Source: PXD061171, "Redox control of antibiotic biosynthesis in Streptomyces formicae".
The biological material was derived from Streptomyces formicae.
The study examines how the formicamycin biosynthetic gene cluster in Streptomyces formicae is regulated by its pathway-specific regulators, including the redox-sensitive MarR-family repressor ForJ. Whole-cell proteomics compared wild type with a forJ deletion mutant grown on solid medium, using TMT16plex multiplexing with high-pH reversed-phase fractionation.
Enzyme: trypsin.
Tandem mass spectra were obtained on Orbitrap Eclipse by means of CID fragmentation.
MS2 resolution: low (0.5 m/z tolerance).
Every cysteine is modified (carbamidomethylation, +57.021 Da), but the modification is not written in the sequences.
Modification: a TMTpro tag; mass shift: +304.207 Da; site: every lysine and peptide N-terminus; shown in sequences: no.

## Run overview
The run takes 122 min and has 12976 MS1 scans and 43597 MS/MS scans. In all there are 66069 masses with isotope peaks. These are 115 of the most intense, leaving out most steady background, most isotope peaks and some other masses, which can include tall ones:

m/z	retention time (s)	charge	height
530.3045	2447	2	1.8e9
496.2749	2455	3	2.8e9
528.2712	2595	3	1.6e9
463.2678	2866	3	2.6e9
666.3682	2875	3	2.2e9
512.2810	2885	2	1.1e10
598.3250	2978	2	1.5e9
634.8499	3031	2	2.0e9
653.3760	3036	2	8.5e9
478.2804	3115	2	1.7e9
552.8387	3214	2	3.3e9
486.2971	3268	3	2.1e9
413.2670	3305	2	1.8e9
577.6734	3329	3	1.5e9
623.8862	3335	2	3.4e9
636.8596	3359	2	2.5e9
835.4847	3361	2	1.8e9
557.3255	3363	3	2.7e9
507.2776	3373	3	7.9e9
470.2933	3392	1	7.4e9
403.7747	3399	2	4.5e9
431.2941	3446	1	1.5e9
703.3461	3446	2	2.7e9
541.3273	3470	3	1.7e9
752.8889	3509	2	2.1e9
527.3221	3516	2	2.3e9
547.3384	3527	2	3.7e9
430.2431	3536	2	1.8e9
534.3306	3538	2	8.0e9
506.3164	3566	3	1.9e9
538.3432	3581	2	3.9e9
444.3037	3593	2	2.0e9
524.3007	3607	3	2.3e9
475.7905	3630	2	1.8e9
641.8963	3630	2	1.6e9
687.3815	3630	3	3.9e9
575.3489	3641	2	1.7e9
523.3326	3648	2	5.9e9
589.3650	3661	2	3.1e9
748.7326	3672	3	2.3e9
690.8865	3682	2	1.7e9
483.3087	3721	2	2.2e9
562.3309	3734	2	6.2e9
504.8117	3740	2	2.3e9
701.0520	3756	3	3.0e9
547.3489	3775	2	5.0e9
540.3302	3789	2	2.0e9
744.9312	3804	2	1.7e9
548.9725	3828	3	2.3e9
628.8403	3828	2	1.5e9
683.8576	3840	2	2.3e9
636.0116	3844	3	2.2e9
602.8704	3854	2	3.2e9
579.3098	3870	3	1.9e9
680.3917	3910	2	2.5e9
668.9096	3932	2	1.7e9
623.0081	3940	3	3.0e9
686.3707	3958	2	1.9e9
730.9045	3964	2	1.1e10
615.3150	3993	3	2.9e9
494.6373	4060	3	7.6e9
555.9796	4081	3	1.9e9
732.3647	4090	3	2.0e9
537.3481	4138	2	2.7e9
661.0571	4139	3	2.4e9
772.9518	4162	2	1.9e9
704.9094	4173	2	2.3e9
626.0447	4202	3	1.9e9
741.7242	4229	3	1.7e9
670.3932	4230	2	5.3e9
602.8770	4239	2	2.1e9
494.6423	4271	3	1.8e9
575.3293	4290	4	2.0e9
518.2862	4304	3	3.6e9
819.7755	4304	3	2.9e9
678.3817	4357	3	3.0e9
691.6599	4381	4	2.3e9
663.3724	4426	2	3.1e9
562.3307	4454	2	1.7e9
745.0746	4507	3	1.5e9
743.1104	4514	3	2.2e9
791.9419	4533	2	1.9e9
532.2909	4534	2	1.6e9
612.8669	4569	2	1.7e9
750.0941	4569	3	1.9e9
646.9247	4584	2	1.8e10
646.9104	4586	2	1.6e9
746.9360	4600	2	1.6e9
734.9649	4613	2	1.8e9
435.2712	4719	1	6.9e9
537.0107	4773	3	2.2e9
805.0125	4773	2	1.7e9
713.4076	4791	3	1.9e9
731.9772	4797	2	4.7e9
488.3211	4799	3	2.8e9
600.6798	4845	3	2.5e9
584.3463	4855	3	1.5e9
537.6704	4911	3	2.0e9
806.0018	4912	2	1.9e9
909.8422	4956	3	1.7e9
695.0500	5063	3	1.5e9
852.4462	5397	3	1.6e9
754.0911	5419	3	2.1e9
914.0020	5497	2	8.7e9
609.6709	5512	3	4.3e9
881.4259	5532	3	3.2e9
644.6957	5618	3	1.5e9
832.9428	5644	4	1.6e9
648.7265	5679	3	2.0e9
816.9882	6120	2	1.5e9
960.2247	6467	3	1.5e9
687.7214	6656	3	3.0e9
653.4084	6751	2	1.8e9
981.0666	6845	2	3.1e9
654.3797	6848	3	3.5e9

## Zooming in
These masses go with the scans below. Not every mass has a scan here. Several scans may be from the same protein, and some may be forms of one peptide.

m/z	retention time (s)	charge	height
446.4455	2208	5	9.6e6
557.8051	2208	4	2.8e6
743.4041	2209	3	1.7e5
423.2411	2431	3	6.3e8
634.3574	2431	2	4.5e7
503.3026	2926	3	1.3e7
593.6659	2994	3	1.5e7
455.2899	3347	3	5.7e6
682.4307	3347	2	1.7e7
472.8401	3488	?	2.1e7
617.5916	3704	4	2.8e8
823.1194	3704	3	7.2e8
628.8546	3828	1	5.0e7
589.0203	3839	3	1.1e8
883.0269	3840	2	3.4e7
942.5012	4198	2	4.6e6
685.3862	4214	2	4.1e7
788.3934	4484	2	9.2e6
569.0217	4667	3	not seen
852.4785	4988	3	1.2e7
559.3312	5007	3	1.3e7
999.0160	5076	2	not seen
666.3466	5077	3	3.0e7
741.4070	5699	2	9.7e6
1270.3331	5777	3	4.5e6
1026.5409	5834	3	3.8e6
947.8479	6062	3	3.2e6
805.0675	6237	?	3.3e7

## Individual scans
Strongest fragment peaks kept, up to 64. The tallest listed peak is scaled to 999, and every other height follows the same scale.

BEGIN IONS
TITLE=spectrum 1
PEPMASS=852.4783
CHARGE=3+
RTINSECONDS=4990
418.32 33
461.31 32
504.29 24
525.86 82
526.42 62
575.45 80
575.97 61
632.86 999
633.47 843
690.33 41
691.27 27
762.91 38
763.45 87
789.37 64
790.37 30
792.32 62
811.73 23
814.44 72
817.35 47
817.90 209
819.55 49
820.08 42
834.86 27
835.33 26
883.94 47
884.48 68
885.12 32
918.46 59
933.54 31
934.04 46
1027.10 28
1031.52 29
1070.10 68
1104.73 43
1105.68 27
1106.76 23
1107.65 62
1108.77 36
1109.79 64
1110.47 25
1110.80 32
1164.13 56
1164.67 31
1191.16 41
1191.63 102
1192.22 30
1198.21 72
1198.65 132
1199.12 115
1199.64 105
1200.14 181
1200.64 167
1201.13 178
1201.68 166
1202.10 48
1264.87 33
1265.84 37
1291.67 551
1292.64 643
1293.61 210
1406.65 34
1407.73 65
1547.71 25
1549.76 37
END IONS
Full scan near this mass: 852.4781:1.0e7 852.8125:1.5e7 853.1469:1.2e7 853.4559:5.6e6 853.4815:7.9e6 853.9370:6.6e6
Top candidate: IKAEVDPYLEVGEITDR
Estimated confidence: confident, 99%
Source protein: UbiD family decarboxylase associated with menaquinone via futalosine (KY5_4600, A0A291QDH7)
What each peak is: 418.32 b1, 461.31 b3(2+), 504.29 y4, 525.86 b4(2+), 575.45 b5(2+), 632.86 b6(2+), 633.47 y5, 690.33 y6, 763.45 b8(2+), 789.37 y7, 790.37 y7 13C, 817.90 y14(2+), 819.55 b9(2+), 883.94 b10(2+), 918.46 y8, 933.54 b11(2+), 1031.52 y9, 1191.63 b16(2+), 1264.87 b6, 1291.67 y11, 1406.65 y12

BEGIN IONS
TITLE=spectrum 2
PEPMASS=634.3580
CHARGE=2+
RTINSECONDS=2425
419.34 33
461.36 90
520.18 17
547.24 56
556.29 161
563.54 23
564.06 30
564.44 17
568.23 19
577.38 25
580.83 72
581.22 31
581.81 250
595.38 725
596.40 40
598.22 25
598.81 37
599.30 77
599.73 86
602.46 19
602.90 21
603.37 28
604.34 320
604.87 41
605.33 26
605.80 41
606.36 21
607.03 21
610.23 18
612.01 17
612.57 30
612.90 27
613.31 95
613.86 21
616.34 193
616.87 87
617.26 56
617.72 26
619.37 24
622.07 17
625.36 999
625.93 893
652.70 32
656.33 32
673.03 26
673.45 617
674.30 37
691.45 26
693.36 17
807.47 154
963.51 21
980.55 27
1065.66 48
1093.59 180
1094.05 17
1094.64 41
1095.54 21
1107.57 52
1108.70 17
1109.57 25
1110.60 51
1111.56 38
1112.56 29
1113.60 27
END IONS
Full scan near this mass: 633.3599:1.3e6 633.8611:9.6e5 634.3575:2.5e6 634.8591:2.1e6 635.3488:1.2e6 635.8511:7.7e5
Top candidate: RPDGSYIR
Estimated confidence: probable, 85%
Source protein: Large ribosomal subunit protein uL14 (rplN, A0A291QEE5)
What each peak is: 461.36 b1, 577.38 y5-H2O, 595.38 y5, 596.40 y5 13C, 625.36 precursor-H2O(2+), 656.33 b3-NH3, 673.45 b3, 674.30 b3 13C, 807.47 y7, 963.51 b6-NH3, 980.55 b6, 1065.66 a7, 1093.59 b7

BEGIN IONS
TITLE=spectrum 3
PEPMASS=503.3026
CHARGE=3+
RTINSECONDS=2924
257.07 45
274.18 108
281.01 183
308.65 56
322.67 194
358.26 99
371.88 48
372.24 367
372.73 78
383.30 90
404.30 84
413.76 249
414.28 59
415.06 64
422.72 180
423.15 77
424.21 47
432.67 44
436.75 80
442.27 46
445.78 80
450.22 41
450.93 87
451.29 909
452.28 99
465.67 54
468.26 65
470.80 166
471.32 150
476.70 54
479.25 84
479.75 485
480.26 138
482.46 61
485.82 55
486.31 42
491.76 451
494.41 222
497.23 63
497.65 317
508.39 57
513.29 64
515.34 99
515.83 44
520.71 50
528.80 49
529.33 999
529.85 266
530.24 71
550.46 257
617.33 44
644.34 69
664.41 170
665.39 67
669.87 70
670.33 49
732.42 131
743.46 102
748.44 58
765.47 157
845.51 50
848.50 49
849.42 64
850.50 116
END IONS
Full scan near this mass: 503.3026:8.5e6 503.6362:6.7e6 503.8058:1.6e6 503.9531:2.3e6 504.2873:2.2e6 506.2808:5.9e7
Top candidate: HAMVTNVK
Estimated confidence: confident, 99%
Source protein: Protein yceI (KY5_5706c, A0A291QGW5)
What each peak is: 322.67 b3(2+), 372.24 b4(2+), 383.30 y4(2+), 413.76 b5-H2O(2+), 422.72 b5(2+), 442.27 b1, 451.29 y1, 452.28 y1 13C, 470.80 b6-H2O(2+), 479.75 b6(2+), 497.65 precursor-H2O(3+), 513.29 b2, 529.33 b7(2+), 550.46 y2, 644.34 b3, 664.41 y3, 665.39 y3 13C, 743.46 b4, 765.47 y4

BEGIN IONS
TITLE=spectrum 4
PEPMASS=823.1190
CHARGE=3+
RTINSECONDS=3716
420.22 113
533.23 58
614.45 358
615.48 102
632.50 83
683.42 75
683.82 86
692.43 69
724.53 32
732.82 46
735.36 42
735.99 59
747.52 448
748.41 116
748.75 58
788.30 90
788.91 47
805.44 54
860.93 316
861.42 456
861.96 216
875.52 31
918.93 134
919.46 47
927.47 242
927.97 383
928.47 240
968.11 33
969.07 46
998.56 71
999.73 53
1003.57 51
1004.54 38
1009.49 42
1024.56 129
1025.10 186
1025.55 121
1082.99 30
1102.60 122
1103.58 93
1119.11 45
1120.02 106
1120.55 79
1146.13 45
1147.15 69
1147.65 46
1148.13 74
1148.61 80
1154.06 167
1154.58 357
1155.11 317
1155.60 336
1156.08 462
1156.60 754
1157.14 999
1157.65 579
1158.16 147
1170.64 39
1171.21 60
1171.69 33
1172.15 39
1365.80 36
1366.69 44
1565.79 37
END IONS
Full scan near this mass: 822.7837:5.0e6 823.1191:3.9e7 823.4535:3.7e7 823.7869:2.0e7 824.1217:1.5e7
Top candidate: DLVDGAQVPNRPATDYK
Estimated confidence: confident, 99%
Source protein: Sulfurtransferase (KY5_3789c, A0A291QBE7)
What each peak is: 420.22 b1, 533.23 b2, 614.45 y2, 615.48 y2 13C, 632.50 b3, 683.82 y9(2+) or y16(3+), 732.82 y10(2+), 735.36 b11(2+), 747.52 b4, 748.41 b4 13C, 788.30 y11-H2O(2+) or y11-NH3(2+), 861.42 y13(2+), 875.52 b6, 927.97 b15(2+), 968.11 y15(2+), 998.56 y6, 999.73 y6 13C, 1003.57 b7, 1004.54 b7 13C, 1024.56 y16(2+), 1102.60 b8, 1103.58 b8 13C, 1154.58 y7, 1365.80 y9

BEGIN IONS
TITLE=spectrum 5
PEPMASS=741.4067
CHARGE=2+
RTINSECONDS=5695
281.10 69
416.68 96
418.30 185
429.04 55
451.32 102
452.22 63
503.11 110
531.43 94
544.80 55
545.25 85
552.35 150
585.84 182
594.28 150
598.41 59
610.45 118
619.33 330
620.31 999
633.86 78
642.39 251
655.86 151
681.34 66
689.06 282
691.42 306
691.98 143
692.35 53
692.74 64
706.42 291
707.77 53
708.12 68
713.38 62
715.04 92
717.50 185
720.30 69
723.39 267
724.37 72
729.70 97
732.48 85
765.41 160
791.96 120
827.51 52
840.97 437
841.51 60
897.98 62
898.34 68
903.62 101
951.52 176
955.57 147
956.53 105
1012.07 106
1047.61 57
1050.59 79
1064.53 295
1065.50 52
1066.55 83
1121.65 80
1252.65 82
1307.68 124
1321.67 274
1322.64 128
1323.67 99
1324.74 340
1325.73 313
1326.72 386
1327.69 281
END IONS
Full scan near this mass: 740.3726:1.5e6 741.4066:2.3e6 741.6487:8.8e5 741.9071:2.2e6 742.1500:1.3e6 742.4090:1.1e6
Top candidate: LLGEWFAGER
Estimated confidence: probable, 90%
Source protein: Transcriptional regulator, TetR family (KY5_1837c, A0A291Q5T9)
What each peak is: 418.30 b1, 531.43 b2, 717.50 b4, 732.48 precursor-H2O(2+), 765.41 y6, 903.62 b5, 951.52 y8, 1047.61 y9-NH3, 1050.59 b6, 1064.53 y9, 1065.50 y9 13C, 1121.65 b7, 1307.68 b9

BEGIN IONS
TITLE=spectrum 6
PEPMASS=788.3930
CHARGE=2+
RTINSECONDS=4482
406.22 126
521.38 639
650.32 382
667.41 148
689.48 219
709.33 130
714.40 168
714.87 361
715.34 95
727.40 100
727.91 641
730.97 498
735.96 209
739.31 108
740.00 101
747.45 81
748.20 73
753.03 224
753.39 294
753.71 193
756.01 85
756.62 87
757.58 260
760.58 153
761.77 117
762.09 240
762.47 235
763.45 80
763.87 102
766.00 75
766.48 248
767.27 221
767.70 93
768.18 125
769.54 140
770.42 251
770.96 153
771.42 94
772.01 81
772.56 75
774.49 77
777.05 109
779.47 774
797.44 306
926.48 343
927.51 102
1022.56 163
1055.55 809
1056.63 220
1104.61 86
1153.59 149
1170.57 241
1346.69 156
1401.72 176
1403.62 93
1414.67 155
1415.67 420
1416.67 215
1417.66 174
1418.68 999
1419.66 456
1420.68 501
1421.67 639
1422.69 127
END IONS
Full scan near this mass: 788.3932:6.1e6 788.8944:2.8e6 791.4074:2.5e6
Top candidate: TDEFPQMTFR
Estimated confidence: confident, 99%
Source protein: Protein yceI (KY5_5706c, A0A291QGW5)
What each peak is: 406.22 b1 or y3-NH3, 521.38 b2, 650.32 b3, 769.54 a4, 797.44 b4, 926.48 y7, 927.51 y7 13C, 1022.56 b6, 1055.55 y8, 1056.63 y8 13C, 1153.59 b7, 1170.57 y9, 1401.72 b9

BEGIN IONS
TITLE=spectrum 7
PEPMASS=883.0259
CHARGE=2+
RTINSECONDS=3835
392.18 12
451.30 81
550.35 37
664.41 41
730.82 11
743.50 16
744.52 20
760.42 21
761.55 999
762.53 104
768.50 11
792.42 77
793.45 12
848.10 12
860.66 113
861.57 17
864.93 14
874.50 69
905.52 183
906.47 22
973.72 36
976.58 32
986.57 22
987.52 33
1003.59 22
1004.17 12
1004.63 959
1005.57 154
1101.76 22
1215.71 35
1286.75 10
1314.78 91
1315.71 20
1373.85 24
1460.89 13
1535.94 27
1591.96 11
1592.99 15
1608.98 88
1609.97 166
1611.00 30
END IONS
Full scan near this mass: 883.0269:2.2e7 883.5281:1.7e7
Top candidate: SGTNQLVPNVK
Estimated confidence: confident, 99%
Source protein: Uncharacterized protein (KY5_7900c, A0A291QMY5)
What each peak is: 451.30 y1, 743.50 y4-H2O, 744.52 y4-NH3, 761.55 y4, 762.53 y4 13C, 792.42 b5, 793.45 b5 13C, 860.66 y5, 861.57 y5 13C, 905.52 b6, 906.47 b6 13C, 973.72 y6, 976.58 a7, 986.57 b7-H2O, 987.52 b7-NH3, 1004.63 b7, 1005.57 b7 13C, 1314.78 b10, 1315.71 b10 13C, 1373.85 y10

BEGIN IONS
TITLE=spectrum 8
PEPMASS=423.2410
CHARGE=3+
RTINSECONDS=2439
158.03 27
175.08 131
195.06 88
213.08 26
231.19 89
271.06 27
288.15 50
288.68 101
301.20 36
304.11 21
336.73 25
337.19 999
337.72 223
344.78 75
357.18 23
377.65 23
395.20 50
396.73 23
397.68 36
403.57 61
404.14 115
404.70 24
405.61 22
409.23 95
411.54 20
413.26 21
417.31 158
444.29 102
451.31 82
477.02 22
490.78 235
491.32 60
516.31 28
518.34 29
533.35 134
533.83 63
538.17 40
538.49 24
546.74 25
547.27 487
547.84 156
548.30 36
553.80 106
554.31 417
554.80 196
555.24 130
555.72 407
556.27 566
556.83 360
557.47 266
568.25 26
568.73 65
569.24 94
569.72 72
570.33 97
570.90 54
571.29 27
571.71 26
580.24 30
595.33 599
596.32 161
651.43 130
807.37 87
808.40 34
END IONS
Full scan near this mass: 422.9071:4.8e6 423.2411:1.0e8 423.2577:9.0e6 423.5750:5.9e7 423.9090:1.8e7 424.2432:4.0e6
Top candidate: RPDGSYIR
Estimated confidence: confident, 99%
Source protein: Large ribosomal subunit protein uL14 (rplN, A0A291QEE5)
What each peak is: 175.08 y1, 231.19 b1(2+), 288.15 y2, 337.19 b3(2+), 404.14 y7(2+), 409.23 b5(2+), 417.31 precursor-H2O(3+), 451.31 y3, 490.78 b6(2+), 547.27 b7(2+), 595.33 y5, 596.32 y5 13C, 807.37 y7, 808.40 y7 13C

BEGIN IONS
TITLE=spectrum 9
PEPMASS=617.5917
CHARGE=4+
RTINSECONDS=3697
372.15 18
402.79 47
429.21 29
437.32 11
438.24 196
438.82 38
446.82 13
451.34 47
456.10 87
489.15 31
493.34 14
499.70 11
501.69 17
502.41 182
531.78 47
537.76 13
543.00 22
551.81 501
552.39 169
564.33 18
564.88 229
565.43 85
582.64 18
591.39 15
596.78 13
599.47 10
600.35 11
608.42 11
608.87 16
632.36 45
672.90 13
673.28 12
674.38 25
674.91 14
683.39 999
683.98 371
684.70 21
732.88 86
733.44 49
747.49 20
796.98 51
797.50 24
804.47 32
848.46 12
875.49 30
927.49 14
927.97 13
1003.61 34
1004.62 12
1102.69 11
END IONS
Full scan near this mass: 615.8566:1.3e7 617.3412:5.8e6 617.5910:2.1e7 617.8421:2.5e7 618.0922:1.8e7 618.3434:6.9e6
Same neutral mass as scan 4, at another charge and at about the same time. Shared peaks include that scan's b3, b4, b6, b7 and y10(2+).
Top candidate: DLVDGAQVPNRPATDYK
Estimated confidence: confident, 99%
Source protein: Sulfurtransferase (KY5_3789c, A0A291QBE7)
What each peak is: 402.79 b5(2+), 438.24 b6(2+), 451.34 y1, 456.10 y9(3+), 502.41 b7(2+), 531.78 y11(3+), 543.00 b8-H2O(2+), 551.81 b8(2+), 632.36 b3, 674.38 y9-H2O(2+), 683.39 y9(2+), 732.88 y10(2+), 747.49 b4, 796.98 y11(2+), 804.47 b5, 875.49 b6, 1003.61 b7, 1004.62 b7 13C

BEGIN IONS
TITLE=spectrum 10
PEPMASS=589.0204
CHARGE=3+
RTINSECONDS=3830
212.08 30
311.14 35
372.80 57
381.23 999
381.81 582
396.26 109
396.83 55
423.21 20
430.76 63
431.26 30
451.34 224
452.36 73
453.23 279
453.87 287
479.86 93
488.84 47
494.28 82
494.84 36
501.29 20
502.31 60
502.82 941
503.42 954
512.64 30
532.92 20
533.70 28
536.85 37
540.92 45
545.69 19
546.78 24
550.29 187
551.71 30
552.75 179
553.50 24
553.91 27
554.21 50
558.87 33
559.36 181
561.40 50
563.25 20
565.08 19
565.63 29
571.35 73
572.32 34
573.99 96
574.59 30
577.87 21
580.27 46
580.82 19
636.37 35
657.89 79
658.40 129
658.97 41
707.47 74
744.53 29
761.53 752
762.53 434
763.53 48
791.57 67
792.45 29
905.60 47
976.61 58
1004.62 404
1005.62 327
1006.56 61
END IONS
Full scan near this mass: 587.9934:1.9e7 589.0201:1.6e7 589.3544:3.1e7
The same neutral mass as scan 7, in a different charge state and at about the same time. The peaks in common include that scan's b6, b7, y1 and y4.
Top candidate: SGTNQLVPNVK
Estimated confidence: confident, 99%
Source protein: Uncharacterized protein (KY5_7900c, A0A291QMY5)
What each peak is: 381.23 y4(2+), 396.83 b5(2+), 430.76 y5(2+), 451.34 y1, 452.36 y1 13C, 453.23 b6(2+), 494.28 b7-H2O(2+) or b7-NH3(2+), 502.82 b7(2+), 550.29 b3, 657.89 b10(2+), 761.53 y4, 762.53 y4 13C, 905.60 b6, 1004.62 b7, 1005.62 b7 13C

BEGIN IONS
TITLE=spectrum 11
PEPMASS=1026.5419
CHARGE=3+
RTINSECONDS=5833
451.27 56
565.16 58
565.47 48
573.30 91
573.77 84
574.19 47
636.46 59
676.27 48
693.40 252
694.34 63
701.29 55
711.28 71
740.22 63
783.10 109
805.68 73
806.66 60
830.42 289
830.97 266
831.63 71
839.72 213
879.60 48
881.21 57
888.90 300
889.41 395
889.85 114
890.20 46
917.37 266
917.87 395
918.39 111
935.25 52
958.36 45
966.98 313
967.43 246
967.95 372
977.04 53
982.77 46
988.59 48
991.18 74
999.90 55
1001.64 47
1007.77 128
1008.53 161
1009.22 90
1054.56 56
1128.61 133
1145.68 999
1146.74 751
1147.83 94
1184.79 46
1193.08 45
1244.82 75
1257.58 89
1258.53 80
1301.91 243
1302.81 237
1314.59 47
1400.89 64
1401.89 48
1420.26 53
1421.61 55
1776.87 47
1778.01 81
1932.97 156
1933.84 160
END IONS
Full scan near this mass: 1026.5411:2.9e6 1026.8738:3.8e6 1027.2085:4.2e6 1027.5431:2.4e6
Top candidate: NYDGSWTEYGSLVGVPIELGANK
Estimated confidence: confident, 99%
Source protein: Sulfurtransferase (KY5_3789c, A0A291QBE7)
What each peak is: 451.27 y1, 565.47 y2, 573.30 y8(2+), 636.46 y3, 693.40 y4, 694.34 y4 13C, 783.10 b11(2+), 830.42 b12-H2O(2+), 839.72 b12(2+), 889.41 b13(2+), 917.87 b14(2+), 966.98 b15(2+), 1128.61 b7, 1145.68 y8, 1146.74 y8 13C, 1193.08 b19(2+), 1244.82 y9, 1257.58 b8, 1258.53 b8 13C, 1301.91 y10, 1302.81 y10 13C, 1400.89 y11, 1401.89 y11 13C, 1776.87 b13, 1932.97 b15, 1933.84 b15 13C

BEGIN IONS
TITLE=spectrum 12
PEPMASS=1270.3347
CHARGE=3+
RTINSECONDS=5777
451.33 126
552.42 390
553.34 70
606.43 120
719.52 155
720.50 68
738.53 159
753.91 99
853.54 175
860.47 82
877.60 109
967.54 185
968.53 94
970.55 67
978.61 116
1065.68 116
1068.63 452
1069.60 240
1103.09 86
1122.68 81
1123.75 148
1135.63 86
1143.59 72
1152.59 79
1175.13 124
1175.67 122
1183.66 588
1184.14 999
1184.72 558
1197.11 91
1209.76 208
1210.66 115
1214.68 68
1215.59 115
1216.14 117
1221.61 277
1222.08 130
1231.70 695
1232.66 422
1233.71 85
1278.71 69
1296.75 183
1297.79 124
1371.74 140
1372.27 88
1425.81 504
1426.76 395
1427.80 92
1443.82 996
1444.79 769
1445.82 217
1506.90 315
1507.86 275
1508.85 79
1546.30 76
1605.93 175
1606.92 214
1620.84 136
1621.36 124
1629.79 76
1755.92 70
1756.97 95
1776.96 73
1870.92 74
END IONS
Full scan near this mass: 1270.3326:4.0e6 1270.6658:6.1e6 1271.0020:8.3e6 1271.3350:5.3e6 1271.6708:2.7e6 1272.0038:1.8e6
Top candidate: not identified

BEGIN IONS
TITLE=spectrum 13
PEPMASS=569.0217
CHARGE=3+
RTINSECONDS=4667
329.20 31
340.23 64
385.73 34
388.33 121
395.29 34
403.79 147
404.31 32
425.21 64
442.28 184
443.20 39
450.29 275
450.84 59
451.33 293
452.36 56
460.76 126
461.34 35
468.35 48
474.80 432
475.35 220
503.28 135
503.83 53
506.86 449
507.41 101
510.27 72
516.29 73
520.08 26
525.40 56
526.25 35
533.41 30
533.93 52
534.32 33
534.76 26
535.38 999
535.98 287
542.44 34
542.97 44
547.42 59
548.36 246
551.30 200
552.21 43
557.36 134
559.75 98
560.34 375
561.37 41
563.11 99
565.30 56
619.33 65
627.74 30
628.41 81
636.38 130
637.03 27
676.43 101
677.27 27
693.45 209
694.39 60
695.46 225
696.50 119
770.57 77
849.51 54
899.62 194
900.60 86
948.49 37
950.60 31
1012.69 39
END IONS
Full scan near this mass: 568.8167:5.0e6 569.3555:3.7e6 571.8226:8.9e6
Against scan 11, this peptide measures about 1372.56 Da lighter. Shared peaks include that scan's y1, y2, y3 and y4. Shifted by that mass, divided by the ion's charge: that scan's b13 to 404.31 (b1 here), b15 to 560.34 (b3 here), b19(2+) to 506.86 (b7(2+) here).
Top candidate: VGVPIELGANK
Estimated confidence: confident, 99%
Source protein: Sulfurtransferase (KY5_3789c, A0A291QBE7)
What each peak is: 385.73 b5(2+), 403.79 y5(2+), 404.31 b1, 450.29 b6(2+), 451.33 y1, 452.36 y1 13C, 461.34 b2, 468.35 y6(2+), 506.86 b7(2+), 535.38 b8(2+), 542.44 b3-H2O, 548.36 y2-NH3, 560.34 b3, 561.37 b3 13C, 563.11 precursor-H2O(3+), 565.30 y2, 636.38 y3, 676.43 y4-NH3, 677.27 y4-NH3 13C, 693.45 y4, 694.39 y4 13C, 770.57 b5, 899.62 b6, 900.60 b6 13C, 1012.69 b7

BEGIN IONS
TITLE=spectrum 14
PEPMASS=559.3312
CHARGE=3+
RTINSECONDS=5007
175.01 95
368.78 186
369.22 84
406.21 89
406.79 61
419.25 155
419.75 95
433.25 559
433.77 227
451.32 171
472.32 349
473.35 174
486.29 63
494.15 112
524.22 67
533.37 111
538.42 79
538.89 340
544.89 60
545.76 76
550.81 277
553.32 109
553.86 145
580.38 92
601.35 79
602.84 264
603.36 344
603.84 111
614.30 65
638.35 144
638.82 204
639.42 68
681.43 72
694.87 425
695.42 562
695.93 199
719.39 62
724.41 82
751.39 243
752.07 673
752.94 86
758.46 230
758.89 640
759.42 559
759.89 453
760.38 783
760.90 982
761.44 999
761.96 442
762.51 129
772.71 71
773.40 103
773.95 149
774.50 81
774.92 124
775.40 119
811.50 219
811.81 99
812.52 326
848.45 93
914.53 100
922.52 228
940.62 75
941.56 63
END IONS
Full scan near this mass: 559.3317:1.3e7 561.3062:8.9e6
Top candidate: QFREPLEALLR
Estimated confidence: confident, 99%
Source protein: Transcriptional regulator, TetR family (KY5_1072, A0A291Q2V2)
What each peak is: 175.01 y1, 368.78 b3(2+), 406.21 y7(2+), 433.25 b1, 472.32 y4, 538.42 b6(2+), 580.38 b2, 601.35 y5, 602.84 b7(2+), 638.82 b8(2+), 694.87 b9(2+), 719.39 b3-NH3, 751.39 b10(2+), 811.50 y7, 848.45 b4-NH3, 940.62 y8

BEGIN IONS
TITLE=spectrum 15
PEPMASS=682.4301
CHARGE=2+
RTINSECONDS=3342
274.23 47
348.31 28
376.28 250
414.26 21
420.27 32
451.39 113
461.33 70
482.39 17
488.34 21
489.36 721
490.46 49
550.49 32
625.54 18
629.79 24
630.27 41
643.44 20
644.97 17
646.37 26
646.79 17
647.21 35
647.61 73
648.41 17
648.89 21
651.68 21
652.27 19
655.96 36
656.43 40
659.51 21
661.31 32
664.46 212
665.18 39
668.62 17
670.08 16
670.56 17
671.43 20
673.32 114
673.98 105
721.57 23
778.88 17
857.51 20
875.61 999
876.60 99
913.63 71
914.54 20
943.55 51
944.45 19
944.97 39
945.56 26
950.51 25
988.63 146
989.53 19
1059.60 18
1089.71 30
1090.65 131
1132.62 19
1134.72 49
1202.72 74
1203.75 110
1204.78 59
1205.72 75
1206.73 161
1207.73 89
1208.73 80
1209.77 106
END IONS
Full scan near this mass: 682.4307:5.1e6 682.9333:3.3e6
Top candidate: AIPGGNVK
Estimated confidence: confident, 99%
Source protein: Large ribosomal subunit protein uL14 (rplN, A0A291QEE5)
What each peak is: 348.31 a1, 376.28 b1, 451.39 y1, 461.33 a2, 489.36 b2, 490.46 b2 13C, 550.49 y2, 643.44 b4, 646.37 y3-H2O, 664.46 y3, 673.32 precursor-H2O(2+), 721.57 y4, 857.51 y6-H2O, 875.61 y6, 876.60 y6 13C, 913.63 b7, 914.54 b7 13C, 988.63 y7, 989.53 y7 13C

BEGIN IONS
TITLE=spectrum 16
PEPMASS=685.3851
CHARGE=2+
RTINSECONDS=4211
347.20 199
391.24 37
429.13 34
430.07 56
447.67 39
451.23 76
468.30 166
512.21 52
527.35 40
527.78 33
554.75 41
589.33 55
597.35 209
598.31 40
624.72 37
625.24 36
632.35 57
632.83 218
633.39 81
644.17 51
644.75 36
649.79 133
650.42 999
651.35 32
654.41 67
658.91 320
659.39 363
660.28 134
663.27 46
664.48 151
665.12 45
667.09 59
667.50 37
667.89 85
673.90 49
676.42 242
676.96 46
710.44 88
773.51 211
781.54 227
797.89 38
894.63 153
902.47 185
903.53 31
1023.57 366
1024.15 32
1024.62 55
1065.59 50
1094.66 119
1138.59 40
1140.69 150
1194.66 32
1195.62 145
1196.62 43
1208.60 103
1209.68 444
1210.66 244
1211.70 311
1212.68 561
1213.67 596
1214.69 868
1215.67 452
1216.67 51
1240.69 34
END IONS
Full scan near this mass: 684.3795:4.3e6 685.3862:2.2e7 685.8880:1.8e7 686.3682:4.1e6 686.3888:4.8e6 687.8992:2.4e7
Top candidate: YELALEATR
Estimated confidence: confident, 99%
Source protein: Transcriptional regulator, TetR family (KY5_1072, A0A291Q2V2)
What each peak is: 347.20 y3, 468.30 b1, 589.33 y5, 597.35 b2, 598.31 b2 13C, 676.42 precursor-H2O(2+), 710.44 b3, 773.51 y7, 781.54 b4, 894.63 b5, 902.47 y8, 903.53 y8 13C, 1023.57 b6, 1094.66 b7, 1195.62 b8, 1196.62 b8 13C

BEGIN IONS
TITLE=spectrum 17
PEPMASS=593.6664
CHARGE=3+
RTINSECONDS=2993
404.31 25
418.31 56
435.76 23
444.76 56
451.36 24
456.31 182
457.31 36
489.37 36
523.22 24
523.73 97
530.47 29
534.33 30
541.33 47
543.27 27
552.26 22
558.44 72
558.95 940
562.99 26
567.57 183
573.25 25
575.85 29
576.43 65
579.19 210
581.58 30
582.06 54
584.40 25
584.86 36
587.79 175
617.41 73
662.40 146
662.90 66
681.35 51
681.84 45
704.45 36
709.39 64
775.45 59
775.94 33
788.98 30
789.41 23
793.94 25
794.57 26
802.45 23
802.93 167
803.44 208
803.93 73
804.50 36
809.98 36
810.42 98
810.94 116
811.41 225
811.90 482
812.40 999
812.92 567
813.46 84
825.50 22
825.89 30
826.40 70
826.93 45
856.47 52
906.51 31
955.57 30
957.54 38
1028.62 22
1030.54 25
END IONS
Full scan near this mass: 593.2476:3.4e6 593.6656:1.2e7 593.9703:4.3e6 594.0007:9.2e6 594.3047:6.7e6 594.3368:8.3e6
Top candidate: IAQSTTFNRPPSR
Estimated confidence: likely, 80%
Source protein: Uncharacterized protein (KY5_7900c, A0A291QMY5), if the peptide is right
What each peak is: 418.31 b1, 456.31 y4, 457.31 y4 13C, 489.37 b2, 587.79 precursor-H2O(3+), 617.41 b3, 662.40 b9(2+), 704.45 b4, 803.44 b12(2+), 906.51 b6

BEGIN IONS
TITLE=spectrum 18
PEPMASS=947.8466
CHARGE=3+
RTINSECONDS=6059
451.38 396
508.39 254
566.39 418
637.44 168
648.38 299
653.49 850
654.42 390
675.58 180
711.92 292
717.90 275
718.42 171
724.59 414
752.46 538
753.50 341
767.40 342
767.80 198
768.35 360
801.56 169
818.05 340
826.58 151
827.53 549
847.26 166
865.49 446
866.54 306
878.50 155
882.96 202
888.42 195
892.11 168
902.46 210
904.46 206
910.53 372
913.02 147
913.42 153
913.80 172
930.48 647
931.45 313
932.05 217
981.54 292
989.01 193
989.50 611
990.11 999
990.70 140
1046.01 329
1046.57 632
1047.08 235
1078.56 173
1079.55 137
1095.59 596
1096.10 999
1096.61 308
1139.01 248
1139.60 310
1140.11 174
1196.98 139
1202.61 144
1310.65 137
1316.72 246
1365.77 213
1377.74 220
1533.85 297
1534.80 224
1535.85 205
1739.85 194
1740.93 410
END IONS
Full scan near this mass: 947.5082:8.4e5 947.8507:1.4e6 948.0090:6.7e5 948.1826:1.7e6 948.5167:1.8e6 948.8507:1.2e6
Top candidate: SEWGLTWNAALETGGVLVSDK
Estimated confidence: probable, 90%
Source protein: Protein yceI (KY5_5706c, A0A291QGW5)
What each peak is: 451.38 y1, 566.39 y2, 653.49 y3, 654.42 y3 13C, 675.58 b9(2+), 752.46 y4, 753.50 y4 13C, 767.40 b11(2+), 865.49 y5, 866.54 y5 13C, 930.48 b15-H2O(2+), 989.50 b16(2+), 1046.01 b17(2+), 1078.56 y8, 1079.55 y8 13C, 1139.01 b19(2+), 1533.85 b11, 1534.80 b11 13C

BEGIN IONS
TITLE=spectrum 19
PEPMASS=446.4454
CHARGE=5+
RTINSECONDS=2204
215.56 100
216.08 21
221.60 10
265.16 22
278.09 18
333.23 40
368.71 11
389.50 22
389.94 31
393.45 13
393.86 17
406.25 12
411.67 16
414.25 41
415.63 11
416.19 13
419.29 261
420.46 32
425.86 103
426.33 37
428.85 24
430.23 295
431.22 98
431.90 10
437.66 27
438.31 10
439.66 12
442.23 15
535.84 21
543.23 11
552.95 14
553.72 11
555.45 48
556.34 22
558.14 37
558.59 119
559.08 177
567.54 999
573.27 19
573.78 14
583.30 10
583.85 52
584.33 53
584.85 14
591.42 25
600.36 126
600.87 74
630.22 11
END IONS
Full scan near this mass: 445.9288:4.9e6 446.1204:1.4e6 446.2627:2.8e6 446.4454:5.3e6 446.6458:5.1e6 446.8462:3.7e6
Top candidate: HLPQEQSQRPGHVPSAR
Estimated confidence: unlikely, 25%
Source protein: Sulfurtransferase (KY5_3789c, A0A291QBE7), if the peptide is right
What each peak is: 215.56 y4(2+), 333.23 y3, 414.25 a1, 430.23 y4, 431.22 y4 13C, 555.45 b2, 556.34 b2 13C, 559.08 y15(3+), 567.54 b12(3+), 600.36 b13(3+)

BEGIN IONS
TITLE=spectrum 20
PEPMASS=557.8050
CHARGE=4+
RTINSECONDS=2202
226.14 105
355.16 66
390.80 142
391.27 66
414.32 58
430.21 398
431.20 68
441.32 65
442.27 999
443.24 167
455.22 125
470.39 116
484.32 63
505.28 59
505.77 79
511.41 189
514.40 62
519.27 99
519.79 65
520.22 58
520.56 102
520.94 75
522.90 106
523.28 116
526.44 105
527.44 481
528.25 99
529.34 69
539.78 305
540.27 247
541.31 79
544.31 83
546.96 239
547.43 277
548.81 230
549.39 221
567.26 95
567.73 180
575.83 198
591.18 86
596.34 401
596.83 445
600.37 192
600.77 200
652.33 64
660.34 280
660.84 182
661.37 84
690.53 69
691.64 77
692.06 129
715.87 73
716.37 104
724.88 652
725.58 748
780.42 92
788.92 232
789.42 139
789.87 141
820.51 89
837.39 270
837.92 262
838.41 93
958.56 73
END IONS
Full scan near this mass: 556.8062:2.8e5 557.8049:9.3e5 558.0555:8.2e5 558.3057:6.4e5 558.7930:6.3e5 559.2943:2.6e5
Top candidate: HLPQEQSQRPGHVPSAR
Estimated confidence: confident, 99%
Source protein: Sulfurtransferase (KY5_3789c, A0A291QBE7)
What each peak is: 390.80 b4(2+), 414.32 a1, 430.21 y4, 431.20 y4 13C, 442.27 b1, 443.24 b1 13C, 455.22 b5(2+), 519.27 b6(2+), 526.44 y14(3+), 527.44 a2, 596.34 y11(2+), 652.33 b3, 660.34 y12(2+), 715.87 y13-H2O(2+), 724.88 y13(2+), 780.42 b4, 788.92 y14(2+), 820.51 y8, 837.39 y15(2+), 958.56 y9-H2O

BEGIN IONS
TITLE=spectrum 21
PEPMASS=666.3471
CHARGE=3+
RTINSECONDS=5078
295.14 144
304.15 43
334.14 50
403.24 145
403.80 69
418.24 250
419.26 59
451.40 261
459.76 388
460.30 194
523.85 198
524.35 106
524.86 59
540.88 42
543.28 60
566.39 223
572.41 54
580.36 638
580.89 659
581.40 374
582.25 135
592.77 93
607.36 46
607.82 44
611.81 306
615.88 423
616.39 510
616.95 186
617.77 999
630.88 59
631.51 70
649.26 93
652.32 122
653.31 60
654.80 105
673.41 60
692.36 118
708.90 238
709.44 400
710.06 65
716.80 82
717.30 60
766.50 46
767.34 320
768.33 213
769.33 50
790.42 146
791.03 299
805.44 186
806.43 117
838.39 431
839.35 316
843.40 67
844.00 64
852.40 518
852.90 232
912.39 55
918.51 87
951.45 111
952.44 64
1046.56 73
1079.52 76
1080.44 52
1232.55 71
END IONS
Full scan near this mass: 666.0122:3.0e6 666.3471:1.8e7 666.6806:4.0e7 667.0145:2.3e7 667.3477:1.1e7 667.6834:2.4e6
Top candidate: GDGSALLQLADAYNER
Estimated confidence: probable, 90%
Source protein: Peptidase S33 tripeptidyl aminopeptidase-like C-terminal domain-containing protein (KY5_5291c, A0A291QF19)
What each peak is: 304.15 y2, 403.24 b6(2+), 418.24 y3, 419.26 y3 13C, 459.76 b7(2+), 523.85 b8(2+), 580.36 b9(2+), 615.88 b10(2+), 652.32 y5, 673.41 b11(2+), 692.36 b5, 708.90 b12(2+), 767.34 y6, 790.42 b13(2+), 805.44 b6, 806.43 b6 13C, 838.39 y7, 918.51 b7, 951.45 y8, 952.44 y8 13C, 1046.56 b8, 1079.52 y9, 1080.44 y9 13C

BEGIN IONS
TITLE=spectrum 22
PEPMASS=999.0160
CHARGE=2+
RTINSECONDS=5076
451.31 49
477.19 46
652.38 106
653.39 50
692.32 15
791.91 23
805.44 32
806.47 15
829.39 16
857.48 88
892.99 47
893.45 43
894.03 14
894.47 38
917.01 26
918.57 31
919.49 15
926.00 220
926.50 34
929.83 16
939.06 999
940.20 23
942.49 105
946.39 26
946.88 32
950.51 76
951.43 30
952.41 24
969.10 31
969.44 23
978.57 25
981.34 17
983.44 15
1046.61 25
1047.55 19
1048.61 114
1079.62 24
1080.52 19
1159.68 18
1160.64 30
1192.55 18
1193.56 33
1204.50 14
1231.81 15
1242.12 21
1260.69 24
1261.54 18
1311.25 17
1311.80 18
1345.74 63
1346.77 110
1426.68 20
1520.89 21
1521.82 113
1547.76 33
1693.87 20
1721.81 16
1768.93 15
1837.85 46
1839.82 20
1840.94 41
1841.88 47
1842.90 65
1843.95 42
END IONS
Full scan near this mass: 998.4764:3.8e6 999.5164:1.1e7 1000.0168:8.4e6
Same neutral mass as scan 21, in a different charge state and at about the same time. Recurring here: scan 21's b6, b7, b8, y5 and y9.
Top candidate: GDGSALLQLADAYNER
Estimated confidence: probable, 90%
Source protein: Peptidase S33 tripeptidyl aminopeptidase-like C-terminal domain-containing protein (KY5_5291c, A0A291QF19)
What each peak is: 477.19 b2, 652.38 y5, 805.44 b6, 806.47 b6 13C, 918.57 b7, 919.49 b7 13C, 1046.61 b8, 1047.55 b8 13C, 1079.62 y9, 1080.52 y9 13C, 1159.68 b9, 1345.74 b11, 1520.89 y14, 1693.87 b14

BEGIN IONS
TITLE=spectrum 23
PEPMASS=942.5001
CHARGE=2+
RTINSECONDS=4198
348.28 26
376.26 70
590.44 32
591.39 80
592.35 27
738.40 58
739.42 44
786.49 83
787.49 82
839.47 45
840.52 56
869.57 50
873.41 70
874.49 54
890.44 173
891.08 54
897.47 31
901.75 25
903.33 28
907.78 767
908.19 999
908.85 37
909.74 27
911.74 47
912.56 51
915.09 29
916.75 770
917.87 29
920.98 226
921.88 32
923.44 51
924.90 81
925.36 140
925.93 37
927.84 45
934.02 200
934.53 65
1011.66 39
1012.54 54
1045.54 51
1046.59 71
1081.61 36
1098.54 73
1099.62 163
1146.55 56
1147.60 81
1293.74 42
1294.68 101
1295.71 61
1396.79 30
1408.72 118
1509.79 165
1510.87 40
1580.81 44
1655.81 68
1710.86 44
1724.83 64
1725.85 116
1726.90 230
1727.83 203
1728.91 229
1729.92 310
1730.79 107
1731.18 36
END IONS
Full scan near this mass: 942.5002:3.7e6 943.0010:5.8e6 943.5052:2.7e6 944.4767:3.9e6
Top candidate: ATNFTTASPVTWQR
Estimated confidence: probable, 90%
Source protein: Uncharacterized protein (KY5_7900c, A0A291QMY5)
What each peak is: 348.28 a1, 376.26 b1, 590.44 y4, 591.39 b3, 592.35 b3 13C, 738.40 b4, 786.49 y6, 839.47 b5, 873.41 y7, 912.56 a6, 923.44 b6-NH3, 1011.66 b7, 1045.54 y9, 1081.61 b8-NH3, 1098.54 b8, 1146.55 y10, 1293.74 y11, 1294.68 b10, 1295.71 b10 13C

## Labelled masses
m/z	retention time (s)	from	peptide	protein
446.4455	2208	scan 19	HLPQEQSQRPGHVPSAR (only a guess)	Sulfurtransferase (A0A291QBE7), if the peptide is right
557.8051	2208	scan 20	HLPQEQSQRPGHVPSAR	Sulfurtransferase (A0A291QBE7)
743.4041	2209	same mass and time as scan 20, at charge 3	HLPQEQSQRPGHVPSAR	Sulfurtransferase (A0A291QBE7)
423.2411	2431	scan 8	RPDGSYIR	rplN
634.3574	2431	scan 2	RPDGSYIR	rplN
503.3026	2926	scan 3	HAMVTNVK	Protein yceI (A0A291QGW5)
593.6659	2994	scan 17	IAQSTTFNRPPSR (uncertain)	Uncharacterized protein (A0A291QMY5), if the peptide is right
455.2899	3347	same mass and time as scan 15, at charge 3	AIPGGNVK	rplN
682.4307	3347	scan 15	AIPGGNVK	rplN
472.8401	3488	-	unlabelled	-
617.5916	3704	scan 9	DLVDGAQVPNRPATDYK	Sulfurtransferase (A0A291QBE7)
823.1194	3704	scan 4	DLVDGAQVPNRPATDYK	Sulfurtransferase (A0A291QBE7)
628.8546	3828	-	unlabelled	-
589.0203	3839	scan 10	SGTNQLVPNVK	Uncharacterized protein (A0A291QMY5)
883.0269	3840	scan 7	SGTNQLVPNVK	Uncharacterized protein (A0A291QMY5)
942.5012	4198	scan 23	ATNFTTASPVTWQR	Uncharacterized protein (A0A291QMY5)
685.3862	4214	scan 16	YELALEATR	Transcriptional regulator, TetR family (A0A291Q2V2)
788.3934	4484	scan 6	TDEFPQMTFR	Protein yceI (A0A291QGW5)
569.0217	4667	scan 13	VGVPIELGANK	Sulfurtransferase (A0A291QBE7)
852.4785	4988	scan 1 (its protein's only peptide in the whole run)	IKAEVDPYLEVGEITDR	UbiD family decarboxylase associated with menaquinone via futalosine (A0A291QDH7) (rests on one peptide)
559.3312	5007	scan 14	QFREPLEALLR	Transcriptional regulator, TetR family (A0A291Q2V2)
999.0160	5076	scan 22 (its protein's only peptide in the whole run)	GDGSALLQLADAYNER	Peptidase S33 tripeptidyl aminopeptidase-like C-terminal domain-containing protein (A0A291QF19) (rests on one peptide)
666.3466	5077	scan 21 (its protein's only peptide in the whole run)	GDGSALLQLADAYNER	Peptidase S33 tripeptidyl aminopeptidase-like C-terminal domain-containing protein (A0A291QF19) (rests on one peptide)
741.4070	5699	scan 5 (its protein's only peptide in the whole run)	LLGEWFAGER	Transcriptional regulator, TetR family (A0A291Q5T9) (rests on one peptide)
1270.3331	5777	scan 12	unlabelled	-
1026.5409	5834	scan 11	NYDGSWTEYGSLVGVPIELGANK	Sulfurtransferase (A0A291QBE7)
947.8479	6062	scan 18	SEWGLTWNAALETGGVLVSDK	Protein yceI (A0A291QGW5)
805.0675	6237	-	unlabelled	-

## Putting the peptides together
- Scans 2, 8 and 15: 2 peptides of Large ribosomal subunit protein uL14 (rplN, A0A291QEE5). These scans cover residues 46-53 and 71-78 of its 122 residues.
- Scans 3, 6 and 18: 3 peptides of Protein yceI (KY5_5706c, A0A291QGW5). These scans cover residues 50-57, 107-116 and 173-193 of its 210 residues.
- Scans 4, 9, 11, 13 and 20: 4 peptides of Sulfurtransferase (KY5_3789c, A0A291QBE7). These scans cover residues 122-138, 180-196 and 259-281 of its 281 residues. Scan 19 may belong here too.
- Scans 7, 10 and 23: 2 peptides of Uncharacterized protein (KY5_7900c, A0A291QMY5). These scans cover residues 83-96 and 279-289 of its 370 residues. Scan 17 may belong here too.
- Scans 14 and 16: 2 peptides of Transcriptional regulator, TetR family (KY5_1072, A0A291Q2V2). These scans cover residues 111-119 and 133-143 of its 197 residues.